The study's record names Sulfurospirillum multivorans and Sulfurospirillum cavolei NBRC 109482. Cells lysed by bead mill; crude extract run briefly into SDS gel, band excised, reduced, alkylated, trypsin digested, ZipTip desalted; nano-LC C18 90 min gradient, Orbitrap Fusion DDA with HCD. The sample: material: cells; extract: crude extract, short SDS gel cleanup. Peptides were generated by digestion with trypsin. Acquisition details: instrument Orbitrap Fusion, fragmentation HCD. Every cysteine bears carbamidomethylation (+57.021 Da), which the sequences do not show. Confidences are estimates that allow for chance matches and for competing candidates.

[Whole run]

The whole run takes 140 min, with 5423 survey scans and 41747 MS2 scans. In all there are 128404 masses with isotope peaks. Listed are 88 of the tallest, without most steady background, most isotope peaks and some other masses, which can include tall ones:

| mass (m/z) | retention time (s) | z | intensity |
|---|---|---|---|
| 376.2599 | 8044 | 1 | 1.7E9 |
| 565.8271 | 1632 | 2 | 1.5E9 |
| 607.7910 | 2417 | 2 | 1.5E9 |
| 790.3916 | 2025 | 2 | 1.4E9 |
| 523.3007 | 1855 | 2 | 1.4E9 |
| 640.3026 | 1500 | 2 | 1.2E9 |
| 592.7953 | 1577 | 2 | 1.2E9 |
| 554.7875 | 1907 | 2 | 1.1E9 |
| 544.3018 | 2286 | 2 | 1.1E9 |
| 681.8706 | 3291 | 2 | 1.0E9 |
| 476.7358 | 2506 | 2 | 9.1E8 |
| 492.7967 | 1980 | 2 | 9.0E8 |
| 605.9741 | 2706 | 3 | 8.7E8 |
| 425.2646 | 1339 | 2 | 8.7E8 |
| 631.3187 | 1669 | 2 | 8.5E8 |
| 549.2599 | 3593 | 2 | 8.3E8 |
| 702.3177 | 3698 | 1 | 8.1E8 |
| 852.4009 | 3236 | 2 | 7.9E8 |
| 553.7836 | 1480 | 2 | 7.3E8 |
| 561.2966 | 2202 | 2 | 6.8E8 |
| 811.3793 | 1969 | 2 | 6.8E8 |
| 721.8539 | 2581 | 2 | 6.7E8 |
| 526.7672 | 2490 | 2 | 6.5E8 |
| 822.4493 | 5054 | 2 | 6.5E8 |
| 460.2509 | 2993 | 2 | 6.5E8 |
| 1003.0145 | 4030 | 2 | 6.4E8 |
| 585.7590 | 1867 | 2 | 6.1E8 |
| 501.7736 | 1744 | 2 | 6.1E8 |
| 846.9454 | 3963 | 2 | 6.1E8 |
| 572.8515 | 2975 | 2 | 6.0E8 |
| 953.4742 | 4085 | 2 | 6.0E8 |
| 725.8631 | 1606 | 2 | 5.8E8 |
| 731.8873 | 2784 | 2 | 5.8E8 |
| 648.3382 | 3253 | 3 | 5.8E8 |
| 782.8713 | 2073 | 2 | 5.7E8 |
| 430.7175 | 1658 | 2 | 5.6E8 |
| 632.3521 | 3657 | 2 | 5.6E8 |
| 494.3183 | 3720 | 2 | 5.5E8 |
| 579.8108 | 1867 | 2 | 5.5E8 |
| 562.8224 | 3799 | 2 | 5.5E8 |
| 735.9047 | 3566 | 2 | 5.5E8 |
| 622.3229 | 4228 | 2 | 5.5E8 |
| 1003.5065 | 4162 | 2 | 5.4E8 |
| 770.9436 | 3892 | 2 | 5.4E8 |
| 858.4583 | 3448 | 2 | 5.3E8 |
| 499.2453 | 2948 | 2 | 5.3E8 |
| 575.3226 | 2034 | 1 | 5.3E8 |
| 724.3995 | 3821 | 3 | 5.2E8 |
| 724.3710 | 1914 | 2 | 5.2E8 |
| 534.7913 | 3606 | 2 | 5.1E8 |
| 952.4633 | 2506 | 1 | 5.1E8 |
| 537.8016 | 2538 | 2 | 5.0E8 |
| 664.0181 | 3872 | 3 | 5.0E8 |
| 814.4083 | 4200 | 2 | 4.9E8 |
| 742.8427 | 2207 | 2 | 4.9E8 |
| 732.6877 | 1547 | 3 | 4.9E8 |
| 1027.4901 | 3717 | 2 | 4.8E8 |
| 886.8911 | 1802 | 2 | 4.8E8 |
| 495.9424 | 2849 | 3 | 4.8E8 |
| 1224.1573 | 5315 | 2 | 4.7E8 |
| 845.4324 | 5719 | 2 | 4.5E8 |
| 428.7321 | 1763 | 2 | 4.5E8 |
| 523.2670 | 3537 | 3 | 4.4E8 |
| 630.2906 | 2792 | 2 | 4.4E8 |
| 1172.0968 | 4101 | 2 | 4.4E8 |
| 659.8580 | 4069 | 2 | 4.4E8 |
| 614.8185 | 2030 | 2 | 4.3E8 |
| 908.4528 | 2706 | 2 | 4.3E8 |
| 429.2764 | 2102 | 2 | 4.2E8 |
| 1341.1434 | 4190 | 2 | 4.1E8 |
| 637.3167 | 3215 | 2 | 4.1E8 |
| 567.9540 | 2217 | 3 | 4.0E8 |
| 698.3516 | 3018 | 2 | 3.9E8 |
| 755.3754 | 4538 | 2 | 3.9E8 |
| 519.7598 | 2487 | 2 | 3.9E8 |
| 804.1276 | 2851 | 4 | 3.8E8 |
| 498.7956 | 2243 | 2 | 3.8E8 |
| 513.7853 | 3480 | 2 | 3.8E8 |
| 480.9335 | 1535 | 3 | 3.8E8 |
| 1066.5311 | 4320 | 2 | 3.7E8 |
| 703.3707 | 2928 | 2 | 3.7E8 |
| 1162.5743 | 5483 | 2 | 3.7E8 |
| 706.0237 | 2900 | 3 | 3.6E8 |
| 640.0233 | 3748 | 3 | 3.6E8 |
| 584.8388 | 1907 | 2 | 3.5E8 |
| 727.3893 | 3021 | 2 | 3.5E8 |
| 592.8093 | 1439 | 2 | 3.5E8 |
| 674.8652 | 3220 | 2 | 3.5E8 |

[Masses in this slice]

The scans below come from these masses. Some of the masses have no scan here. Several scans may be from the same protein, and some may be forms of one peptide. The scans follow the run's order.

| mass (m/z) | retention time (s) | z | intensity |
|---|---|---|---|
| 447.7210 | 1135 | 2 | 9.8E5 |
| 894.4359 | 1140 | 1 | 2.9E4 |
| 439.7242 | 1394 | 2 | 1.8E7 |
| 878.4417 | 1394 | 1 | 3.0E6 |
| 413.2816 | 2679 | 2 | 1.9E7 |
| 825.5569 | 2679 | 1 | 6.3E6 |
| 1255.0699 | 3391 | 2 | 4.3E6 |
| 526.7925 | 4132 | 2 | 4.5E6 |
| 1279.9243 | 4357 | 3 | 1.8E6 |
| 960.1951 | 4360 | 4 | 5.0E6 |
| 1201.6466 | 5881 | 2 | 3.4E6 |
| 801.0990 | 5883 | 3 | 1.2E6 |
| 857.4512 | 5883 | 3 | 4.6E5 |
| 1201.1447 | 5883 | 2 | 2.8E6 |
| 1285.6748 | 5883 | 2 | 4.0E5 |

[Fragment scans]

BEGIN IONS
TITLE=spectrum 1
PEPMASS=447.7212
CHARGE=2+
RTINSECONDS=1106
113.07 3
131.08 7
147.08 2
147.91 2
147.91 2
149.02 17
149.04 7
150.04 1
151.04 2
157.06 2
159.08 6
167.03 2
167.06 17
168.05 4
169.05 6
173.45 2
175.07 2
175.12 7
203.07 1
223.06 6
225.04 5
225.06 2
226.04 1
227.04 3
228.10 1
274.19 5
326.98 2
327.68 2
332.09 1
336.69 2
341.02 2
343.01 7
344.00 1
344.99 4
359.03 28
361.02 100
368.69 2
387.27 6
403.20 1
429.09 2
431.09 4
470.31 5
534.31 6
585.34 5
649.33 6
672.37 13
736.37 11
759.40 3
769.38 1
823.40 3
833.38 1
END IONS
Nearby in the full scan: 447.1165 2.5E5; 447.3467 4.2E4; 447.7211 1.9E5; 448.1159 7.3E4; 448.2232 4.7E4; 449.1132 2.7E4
Candidates, best first:
  ASSDM[Oxidation]IVR - very strong
Protein: dTDP-glucose 4,6-dehydratase (rfbB2, A0AA86AP28)
Assignments:
175.12	y1
274.19	y2
387.27	y3
534.31	y4
649.33	y5
736.37	y6
368.69	y6^2+
823.40	y7
159.08	b2
470.31	y4-64
585.34	y5-64
672.37	y6-64
336.69	y6-64^2+
759.40	y7-64
403.20	y7-18^2+
228.10	b3-18
131.08	a2

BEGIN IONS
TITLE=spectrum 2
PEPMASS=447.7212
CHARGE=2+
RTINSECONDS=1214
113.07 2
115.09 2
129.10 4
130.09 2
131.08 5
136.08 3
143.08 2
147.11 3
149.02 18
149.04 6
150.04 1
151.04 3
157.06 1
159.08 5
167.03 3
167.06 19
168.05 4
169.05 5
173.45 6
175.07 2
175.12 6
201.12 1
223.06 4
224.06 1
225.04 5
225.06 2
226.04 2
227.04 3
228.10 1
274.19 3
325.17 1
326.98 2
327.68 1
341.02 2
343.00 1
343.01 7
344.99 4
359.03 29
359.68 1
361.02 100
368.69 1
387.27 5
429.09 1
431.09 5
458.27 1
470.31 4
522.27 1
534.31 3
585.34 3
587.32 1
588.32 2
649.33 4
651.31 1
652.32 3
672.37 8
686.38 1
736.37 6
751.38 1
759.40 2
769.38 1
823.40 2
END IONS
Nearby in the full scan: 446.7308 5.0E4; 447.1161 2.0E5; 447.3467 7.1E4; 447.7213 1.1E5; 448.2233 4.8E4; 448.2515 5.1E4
The same precursor as scan 1, but 2 min later. Shared peaks include that scan's y1, y2, y3, y4, y5, y6, y6^2+ and y7.
Candidates, best first:
  ASSDM[Oxidation]IVR - strong
Protein: dTDP-glucose 4,6-dehydratase (rfbB2, A0AA86AP28)
Assignments:
175.12	y1
274.19	y2
387.27	y3
534.31	y4
649.33	y5
325.17	y5^2+
736.37	y6
368.69	y6^2+
823.40	y7
159.08	b2
470.31	y4-64
585.34	y5-64
672.37	y6-64
359.68	y6-18^2+
759.40	y7-64
228.10	b3-18
131.08	a2

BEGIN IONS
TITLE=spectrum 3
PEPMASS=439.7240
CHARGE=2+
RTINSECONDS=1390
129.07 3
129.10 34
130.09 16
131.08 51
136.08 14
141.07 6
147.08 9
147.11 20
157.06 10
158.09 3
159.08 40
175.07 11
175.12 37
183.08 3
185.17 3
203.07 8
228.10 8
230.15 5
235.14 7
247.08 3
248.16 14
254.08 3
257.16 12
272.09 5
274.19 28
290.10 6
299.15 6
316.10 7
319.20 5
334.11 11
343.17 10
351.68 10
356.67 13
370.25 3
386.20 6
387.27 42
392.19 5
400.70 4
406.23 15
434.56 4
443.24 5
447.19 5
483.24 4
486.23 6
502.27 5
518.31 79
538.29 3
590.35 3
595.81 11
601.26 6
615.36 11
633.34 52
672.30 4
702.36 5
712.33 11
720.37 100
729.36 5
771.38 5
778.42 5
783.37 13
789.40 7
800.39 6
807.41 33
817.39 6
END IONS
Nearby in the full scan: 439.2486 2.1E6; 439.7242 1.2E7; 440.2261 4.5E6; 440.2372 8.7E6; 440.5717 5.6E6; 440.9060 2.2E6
Relative to scan 1, the neutral mass is about 15.99 Da lighter. The peaks in common include scan 1's b2, y1, y2 and y3. Shifted by that mass: that scan's y4 to 518.31, y5 to 633.34, y6 to 720.37, y7 to 807.41.
Candidates, best first:
  ASSDMIVR - very strong
Protein: dTDP-glucose 4,6-dehydratase (rfbB2, A0AA86AP28)
Assignments:
175.12	y1
274.19	y2
387.27	y3
518.31	y4
633.34	y5
720.37	y6
807.41	y7
159.08	b2
158.09	y1-17
257.16	y2-17
370.25	y3-17
702.36	y6-18
351.68	y6-18^2+
789.40	y7-18
141.07	b2-18
228.10	b3-18
131.08	a2
147.08	internal SS-28
157.06	internal SS-18
175.07	internal SS
203.07	internal SD
247.08	internal DM
272.09	internal SSD-18
290.10	internal SSD
316.10	internal SDM-18
334.11	internal SDM
447.19	internal SDMI
Probable second peptide in the scan: KDRVDDALSATK/3 at m/z 440.24, with y1 147.11, y2 248.16, y3 319.20, y4 406.23, y6 590.35, b6 729.36, b7 800.39

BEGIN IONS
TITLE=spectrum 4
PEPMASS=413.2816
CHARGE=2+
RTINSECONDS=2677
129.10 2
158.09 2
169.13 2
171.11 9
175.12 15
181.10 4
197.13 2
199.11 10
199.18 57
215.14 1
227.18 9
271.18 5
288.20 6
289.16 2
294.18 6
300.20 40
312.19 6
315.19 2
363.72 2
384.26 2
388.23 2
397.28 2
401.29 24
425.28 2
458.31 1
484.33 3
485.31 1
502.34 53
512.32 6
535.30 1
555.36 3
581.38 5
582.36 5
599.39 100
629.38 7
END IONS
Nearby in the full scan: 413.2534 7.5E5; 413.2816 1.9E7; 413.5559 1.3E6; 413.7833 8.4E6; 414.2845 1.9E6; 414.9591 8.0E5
Candidates, best first:
  LIPTIIR - strong
Protein: dTDP-glucose 4,6-dehydratase (rfbB2, A0AA86AP28)
Assignments:
175.12	y1
288.20	y2
401.29	y3
502.34	y4
599.39	y5
300.20	y5^2+
227.18	b2
425.28	b4
158.09	y1-17
271.18	y2-17
384.26	y3-17
484.33	y4-18
485.31	y4-17
581.38	y5-18
582.36	y5-17
199.18	a2
397.28	a4
171.11	internal PT-28
181.10	internal PT-18
197.13	internal TI-18
199.11	internal PT
215.14	internal TI
294.18	internal IPT-18
312.19	internal IPT

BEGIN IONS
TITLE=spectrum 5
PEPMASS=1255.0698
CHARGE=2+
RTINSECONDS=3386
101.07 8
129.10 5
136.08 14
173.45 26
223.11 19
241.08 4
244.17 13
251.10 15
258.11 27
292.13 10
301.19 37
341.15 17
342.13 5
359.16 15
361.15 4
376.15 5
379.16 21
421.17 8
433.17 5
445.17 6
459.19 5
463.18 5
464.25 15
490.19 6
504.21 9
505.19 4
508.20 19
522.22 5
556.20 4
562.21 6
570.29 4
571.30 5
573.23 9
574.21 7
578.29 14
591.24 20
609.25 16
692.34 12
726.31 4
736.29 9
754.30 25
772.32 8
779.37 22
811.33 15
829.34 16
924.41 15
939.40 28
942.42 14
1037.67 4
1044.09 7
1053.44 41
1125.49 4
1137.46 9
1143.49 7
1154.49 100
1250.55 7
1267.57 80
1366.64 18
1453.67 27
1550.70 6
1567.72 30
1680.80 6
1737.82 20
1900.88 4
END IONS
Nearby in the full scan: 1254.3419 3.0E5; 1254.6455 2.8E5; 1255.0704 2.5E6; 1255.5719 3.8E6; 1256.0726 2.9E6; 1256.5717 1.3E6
Candidates, best first:
  SYQETYGLNSVITNCSNNYGPK - very strong
Protein: dTDP-glucose 4,6-dehydratase (rfbB2, A0AA86AP28)
Assignments:
244.17	y2
301.19	y3
464.25	y4
578.29	y5
692.34	y6
779.37	y7
939.40	y8
1053.44	y9
1154.49	y10
1267.57	y11
1366.64	y12
1453.67	y13
1567.72	y14
1680.80	y15
1737.82	y16
1900.88	y17
251.10	b2
379.16	b3
508.20	b4
609.25	b5
772.32	b6
829.34	b7
942.42	b8
1143.49	b10
129.10	y1-18
1137.46	y10-17
1250.55	y11-17
1550.70	y14-17
361.15	b3-18
490.19	b4-18
591.24	b5-18
754.30	b6-18
811.33	b7-18
924.41	b8-18
1125.49	b10-18
223.11	a2
258.11	internal QE
292.13	internal YQ
341.15	internal QET-18
359.16	internal QET
421.17	internal YQE
522.22	internal YQET
101.07	Q immonium
136.08	Y immonium

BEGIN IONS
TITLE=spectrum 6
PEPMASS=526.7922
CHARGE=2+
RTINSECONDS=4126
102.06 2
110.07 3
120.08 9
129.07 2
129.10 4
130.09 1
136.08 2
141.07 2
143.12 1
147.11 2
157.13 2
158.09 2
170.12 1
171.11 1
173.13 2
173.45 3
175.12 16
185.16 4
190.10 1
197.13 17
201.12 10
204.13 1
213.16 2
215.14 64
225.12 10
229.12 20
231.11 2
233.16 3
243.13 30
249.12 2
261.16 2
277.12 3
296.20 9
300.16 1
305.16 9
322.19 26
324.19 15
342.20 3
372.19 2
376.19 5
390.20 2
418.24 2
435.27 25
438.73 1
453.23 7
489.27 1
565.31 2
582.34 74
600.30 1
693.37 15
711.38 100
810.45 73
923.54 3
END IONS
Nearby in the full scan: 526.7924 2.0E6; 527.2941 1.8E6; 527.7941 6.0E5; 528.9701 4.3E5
Candidates, best first:
  ELVEFIFR - very strong
Protein: dTDP-glucose 4,6-dehydratase (rfbB2, A0AA86AP28)
Assignments:
175.12	y1
322.19	y2
435.27	y3
582.34	y4
711.38	y5
810.45	y6
923.54	y7
243.13	b2
342.20	b3
158.09	y1-17
305.16	y2-17
418.24	y3-17
565.31	y4-17
693.37	y5-18
225.12	b2-18
324.19	b3-18
453.23	b4-18
600.30	b5-18
102.06	a1
215.14	a2
185.16	internal LV-28
201.12	internal VE-28
213.16	internal LV
229.12	internal VE
233.16	internal FI-28
249.12	internal EF-28
261.16	internal FI
277.12	internal EF
372.19	internal EFI-18
376.19	internal VEF
390.20	internal EFI
489.27	internal LVEF
120.08	F immonium

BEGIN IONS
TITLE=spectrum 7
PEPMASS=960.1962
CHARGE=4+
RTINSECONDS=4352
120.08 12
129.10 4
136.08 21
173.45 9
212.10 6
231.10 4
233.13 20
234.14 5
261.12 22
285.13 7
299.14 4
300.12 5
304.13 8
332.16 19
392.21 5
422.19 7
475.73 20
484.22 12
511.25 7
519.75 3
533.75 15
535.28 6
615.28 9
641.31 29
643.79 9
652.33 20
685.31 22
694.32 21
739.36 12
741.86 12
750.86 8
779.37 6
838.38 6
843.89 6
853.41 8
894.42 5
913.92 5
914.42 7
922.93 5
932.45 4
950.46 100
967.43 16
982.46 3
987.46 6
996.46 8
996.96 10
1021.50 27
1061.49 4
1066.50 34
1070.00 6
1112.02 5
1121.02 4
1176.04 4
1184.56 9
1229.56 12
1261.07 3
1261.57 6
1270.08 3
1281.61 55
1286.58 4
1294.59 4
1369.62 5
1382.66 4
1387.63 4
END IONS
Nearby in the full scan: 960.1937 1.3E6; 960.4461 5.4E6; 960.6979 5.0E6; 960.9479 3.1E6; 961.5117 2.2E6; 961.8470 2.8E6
Candidates, best first:
  FHHISTDEVYGTLGETGFFTESTPYAPNSPYSASK - very strong
Protein: dTDP-glucose 4,6-dehydratase (rfbB2, A0AA86AP28)
Assignments:
234.14	y2
392.21	y4
652.33	y6
739.36	y7
853.41	y8
950.46	y9
475.73	y9^2+
1021.50	y10
511.25	y10^2+
1184.56	y11
1281.61	y12
641.31	y12^2+
1382.66	y13
285.13	b2
422.19	b3
535.28	b4
838.38	b7
967.43	b8
484.22	b8^2+
1066.50	b9
533.75	b9^2+
1229.56	b10
615.28	b10^2+
1286.58	b11
643.79	b11^2+
1387.63	b12
694.32	b12^2+
750.86	b13^2+
779.37	b14^2+
843.89	b15^2+
894.42	b16^2+
922.93	b17^2+
996.46	b18^2+
1070.00	b19^2+
129.10	y1-18
932.45	y9-18
1369.62	b12-18
685.31	b12-18^2+
741.86	b13-18^2+
913.92	b17-18^2+
987.46	b18-18^2+
1176.04	b21-18^2+
1270.08	b23-18^2+
212.10	internal PN
231.10	internal ET
233.13	internal PY-28
261.12	internal PY
299.14	internal PNS
332.16	internal PYA
120.08	F immonium
136.08	Y immonium
914.42	b17-18^2+ iso1
996.96	b18^2+ iso1

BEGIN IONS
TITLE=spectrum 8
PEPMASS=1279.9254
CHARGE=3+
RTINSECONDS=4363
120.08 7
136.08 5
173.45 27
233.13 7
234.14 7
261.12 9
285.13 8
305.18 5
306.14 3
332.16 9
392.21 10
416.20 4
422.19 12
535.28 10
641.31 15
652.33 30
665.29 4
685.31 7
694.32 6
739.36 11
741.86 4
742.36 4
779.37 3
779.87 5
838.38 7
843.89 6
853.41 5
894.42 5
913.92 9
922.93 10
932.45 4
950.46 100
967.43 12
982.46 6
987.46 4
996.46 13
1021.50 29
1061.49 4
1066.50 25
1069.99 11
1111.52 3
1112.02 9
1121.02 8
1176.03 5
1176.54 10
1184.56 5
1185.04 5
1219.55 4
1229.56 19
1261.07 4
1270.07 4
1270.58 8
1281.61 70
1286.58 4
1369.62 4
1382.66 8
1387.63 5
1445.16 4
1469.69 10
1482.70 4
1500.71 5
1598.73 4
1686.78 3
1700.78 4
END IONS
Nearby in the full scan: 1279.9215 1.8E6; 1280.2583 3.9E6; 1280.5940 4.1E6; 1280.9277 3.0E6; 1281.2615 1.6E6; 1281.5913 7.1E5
The same neutral mass as scan 7, in a different charge state and at about the same time. Recurring here: that scan's y7, y8, y9, y10, y11, y12, y12^2+ and y13.
Candidates, best first:
  FHHISTDEVYGTLGETGFFTESTPYAPNSPYSASK - very strong
Protein: dTDP-glucose 4,6-dehydratase (rfbB2, A0AA86AP28)
Assignments:
234.14	y2
305.18	y3
392.21	y4
652.33	y6
739.36	y7
853.41	y8
950.46	y9
1021.50	y10
1184.56	y11
1281.61	y12
641.31	y12^2+
1382.66	y13
1469.69	y14
1598.73	y15
285.13	b2
422.19	b3
535.28	b4
838.38	b7
967.43	b8
1066.50	b9
1229.56	b10
1286.58	b11
1387.63	b12
694.32	b12^2+
1500.71	b13
779.37	b14^2+
1686.78	b15
843.89	b15^2+
894.42	b16^2+
922.93	b17^2+
996.46	b18^2+
1069.99	b19^2+
1185.04	b21^2+
932.45	y9-18
1369.62	b12-18
685.31	b12-18^2+
1482.70	b13-18
741.86	b13-18^2+
913.92	b17-18^2+
987.46	b18-18^2+
1111.52	b20-18^2+
1176.03	b21-18^2+
1219.55	b22-18^2+
1270.07	b23-18^2+
233.13	internal PY-28
261.12	internal PY
306.14	internal TGF
332.16	internal PYA
120.08	F immonium
136.08	Y immonium
742.36	b13-18^2+ iso1
779.87	b14^2+ iso1
1176.54	b21-18^2+ iso1
1270.58	b23-18^2+ iso1

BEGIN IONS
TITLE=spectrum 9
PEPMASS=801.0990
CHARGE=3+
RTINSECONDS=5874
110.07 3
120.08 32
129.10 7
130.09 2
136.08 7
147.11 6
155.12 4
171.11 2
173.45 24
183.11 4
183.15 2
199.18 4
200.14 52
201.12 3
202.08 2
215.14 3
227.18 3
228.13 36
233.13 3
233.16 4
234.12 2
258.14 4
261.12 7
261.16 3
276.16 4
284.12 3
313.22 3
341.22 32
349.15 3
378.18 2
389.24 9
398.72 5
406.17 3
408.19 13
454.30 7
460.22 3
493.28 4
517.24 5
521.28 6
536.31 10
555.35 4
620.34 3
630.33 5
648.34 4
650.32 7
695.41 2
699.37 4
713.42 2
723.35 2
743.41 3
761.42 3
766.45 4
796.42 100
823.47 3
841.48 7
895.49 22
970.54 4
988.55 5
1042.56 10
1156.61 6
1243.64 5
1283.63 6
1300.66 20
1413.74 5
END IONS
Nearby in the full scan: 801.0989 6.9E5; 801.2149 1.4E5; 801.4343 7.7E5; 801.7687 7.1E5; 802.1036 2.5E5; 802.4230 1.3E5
Candidates, best first:
  NILLTGTAGFIGSNFVPYFLEK - very strong
Protein: dTDP-glucose 4,6-dehydratase (rfbB2, A0AA86AP28)
Assignments:
147.11	y1
276.16	y2
389.24	y3
536.31	y4
699.37	y5
796.42	y6
398.72	y6^2+
895.49	y7
1042.56	y8
1156.61	y9
1243.64	y10
1300.66	y11
1413.74	y12
228.13	b2
341.22	b3
454.30	b4
555.35	b5
713.42	b7
841.48	b9
988.55	b10
129.10	y1-18
130.09	y1-17
258.14	y2-18
1283.63	y11-17
695.41	b7-18
766.45	b8-18
823.47	b9-18
970.54	b10-18
200.14	a2
313.22	a3
171.11	internal IG
199.18	internal IL-28
202.08	internal SN
215.14	internal LT
227.18	internal IL
233.13	internal PY-28
233.16	internal FI-28
261.12	internal PY
261.16	internal FI
349.15	internal SNF
406.17	internal GSNF
408.19	internal PYF
521.28	internal PYFL
650.32	internal PYFLE
120.08	F immonium
136.08	Y immonium

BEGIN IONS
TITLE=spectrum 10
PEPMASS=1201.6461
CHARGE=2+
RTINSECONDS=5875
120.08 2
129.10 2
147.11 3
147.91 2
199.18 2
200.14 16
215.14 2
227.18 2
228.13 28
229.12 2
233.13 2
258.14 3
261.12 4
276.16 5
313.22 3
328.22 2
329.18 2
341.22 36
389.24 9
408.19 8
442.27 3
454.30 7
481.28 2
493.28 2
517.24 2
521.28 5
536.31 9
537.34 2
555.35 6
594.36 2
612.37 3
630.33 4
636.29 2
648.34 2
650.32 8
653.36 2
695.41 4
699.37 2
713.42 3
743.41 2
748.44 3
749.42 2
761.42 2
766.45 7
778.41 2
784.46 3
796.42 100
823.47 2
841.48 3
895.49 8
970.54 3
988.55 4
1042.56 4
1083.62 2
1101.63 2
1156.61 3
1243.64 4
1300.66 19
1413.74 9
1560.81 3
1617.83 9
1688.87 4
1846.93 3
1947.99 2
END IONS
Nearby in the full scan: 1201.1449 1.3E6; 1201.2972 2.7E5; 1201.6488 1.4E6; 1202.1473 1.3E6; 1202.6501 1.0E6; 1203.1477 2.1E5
Candidates, best first:
  NILLTGTAGFIGSNFVPYFLEK as its M+1 isotope - very strong
Protein: dTDP-glucose 4,6-dehydratase (rfbB2, A0AA86AP28)
Assignments:
147.11	y1
276.16	y2
389.24	y3
536.31	y4
699.37	y5
796.42	y6
895.49	y7
1042.56	y8
1156.61	y9
1243.64	y10
1300.66	y11
1413.74	y12
1560.81	y13
1617.83	y14
1688.87	y15
1846.93	y17
1947.99	y18
228.13	b2
341.22	b3
454.30	b4
555.35	b5
612.37	b6
713.42	b7
784.46	b8
841.48	b9
988.55	b10
1101.63	b11
129.10	y1-18
258.14	y2-18
778.41	y6-18
537.34	b5-18
594.36	b6-18
695.41	b7-18
766.45	b8-18
823.47	b9-18
970.54	b10-18
1083.62	b11-18
200.14	a2
313.22	a3
199.18	internal IL-28
215.14	internal LT
227.18	internal IL
233.13	internal PY-28
261.12	internal PY
328.22	internal LLT
408.19	internal PYF
521.28	internal PYFL
650.32	internal PYFLE
120.08	F immonium

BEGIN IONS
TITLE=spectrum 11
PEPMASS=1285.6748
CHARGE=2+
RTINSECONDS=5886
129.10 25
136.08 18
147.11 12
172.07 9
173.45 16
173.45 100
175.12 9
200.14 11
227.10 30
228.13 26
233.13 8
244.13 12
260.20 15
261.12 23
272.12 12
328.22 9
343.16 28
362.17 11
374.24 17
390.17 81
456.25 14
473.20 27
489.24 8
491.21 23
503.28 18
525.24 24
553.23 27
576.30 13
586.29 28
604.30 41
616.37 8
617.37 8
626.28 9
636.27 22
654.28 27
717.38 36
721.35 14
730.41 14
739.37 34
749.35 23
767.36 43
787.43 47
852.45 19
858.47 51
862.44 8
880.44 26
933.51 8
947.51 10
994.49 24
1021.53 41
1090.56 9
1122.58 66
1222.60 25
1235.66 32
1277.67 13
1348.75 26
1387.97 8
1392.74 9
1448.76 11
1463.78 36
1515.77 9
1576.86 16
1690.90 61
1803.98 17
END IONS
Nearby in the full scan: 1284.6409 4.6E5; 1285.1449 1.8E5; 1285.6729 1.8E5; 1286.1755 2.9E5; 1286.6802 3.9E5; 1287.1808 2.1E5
Candidates, best first:
  YPEYTLINLDLLTYAGNLENLK - very strong
Protein: dTDP-glucose 4,6-dehydratase (rfbB2, A0AA86AP28)
Assignments:
147.11	y1
260.20	y2
374.24	y3
503.28	y4
616.37	y5
730.41	y6
787.43	y7
858.47	y8
1021.53	y9
1122.58	y10
1235.66	y11
1348.75	y12
1463.78	y13
1576.86	y14
1690.90	y15
1803.98	y16
261.12	b2
390.17	b3
553.23	b4
654.28	b5
767.36	b6
880.44	b7
994.49	b8
1222.60	b10
1448.76	b12
129.10	y1-18
636.27	b5-18
749.35	b6-18
862.44	b7-18
1090.56	b9-17
233.13	a2
362.17	a3
525.24	a4
626.28	a5
739.37	a6
852.45	a7
172.07	internal GN
200.14	internal IN-28
227.10	internal PE
228.13	internal IN
328.22	internal TLI
343.16	internal NLD
456.25	internal INLD
491.21	internal PEYT
604.30	internal PEYTL
717.38	internal PEYTLI
136.08	Y immonium

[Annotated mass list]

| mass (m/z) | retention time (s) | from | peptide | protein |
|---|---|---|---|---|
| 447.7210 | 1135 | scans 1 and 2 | ASSDM[Oxidation]IVR | rfbB2 |
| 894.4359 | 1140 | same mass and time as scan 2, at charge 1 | ASSDM[Oxidation]IVR | rfbB2 |
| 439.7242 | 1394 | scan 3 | ASSDMIVR | rfbB2 |
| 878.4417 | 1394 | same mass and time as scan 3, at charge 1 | ASSDMIVR | rfbB2 |
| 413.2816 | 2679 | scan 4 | LIPTIIR | rfbB2 |
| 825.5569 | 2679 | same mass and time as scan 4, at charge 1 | LIPTIIR | rfbB2 |
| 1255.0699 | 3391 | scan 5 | SYQETYGLNSVITNCSNNYGPK | rfbB2 |
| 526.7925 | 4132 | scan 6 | ELVEFIFR | rfbB2 |
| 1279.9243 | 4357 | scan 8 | FHHISTDEVYGTLGETGFFTESTPYAPNSPYSASK | rfbB2 |
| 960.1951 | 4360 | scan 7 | FHHISTDEVYGTLGETGFFTESTPYAPNSPYSASK | rfbB2 |
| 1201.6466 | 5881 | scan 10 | NILLTGTAGFIGSNFVPYFLEK as its M+1 isotope | rfbB2 |
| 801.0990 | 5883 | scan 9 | NILLTGTAGFIGSNFVPYFLEK | rfbB2 |
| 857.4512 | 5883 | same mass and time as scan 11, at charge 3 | YPEYTLINLDLLTYAGNLENLK | rfbB2 |
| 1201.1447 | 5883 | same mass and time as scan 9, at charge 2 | NILLTGTAGFIGSNFVPYFLEK | rfbB2 |
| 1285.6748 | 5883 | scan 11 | YPEYTLINLDLLTYAGNLENLK | rfbB2 |

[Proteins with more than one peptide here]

- Scans 1, 2, 3, 4, 5, 6, 7, 8, 9, 10 and 11: 7 peptides of dTDP-glucose 4,6-dehydratase (rfbB2, A0AA86AP28). These scans cover residues 3-46, 65-72, 133-197 and 203-209 of its 335 residues.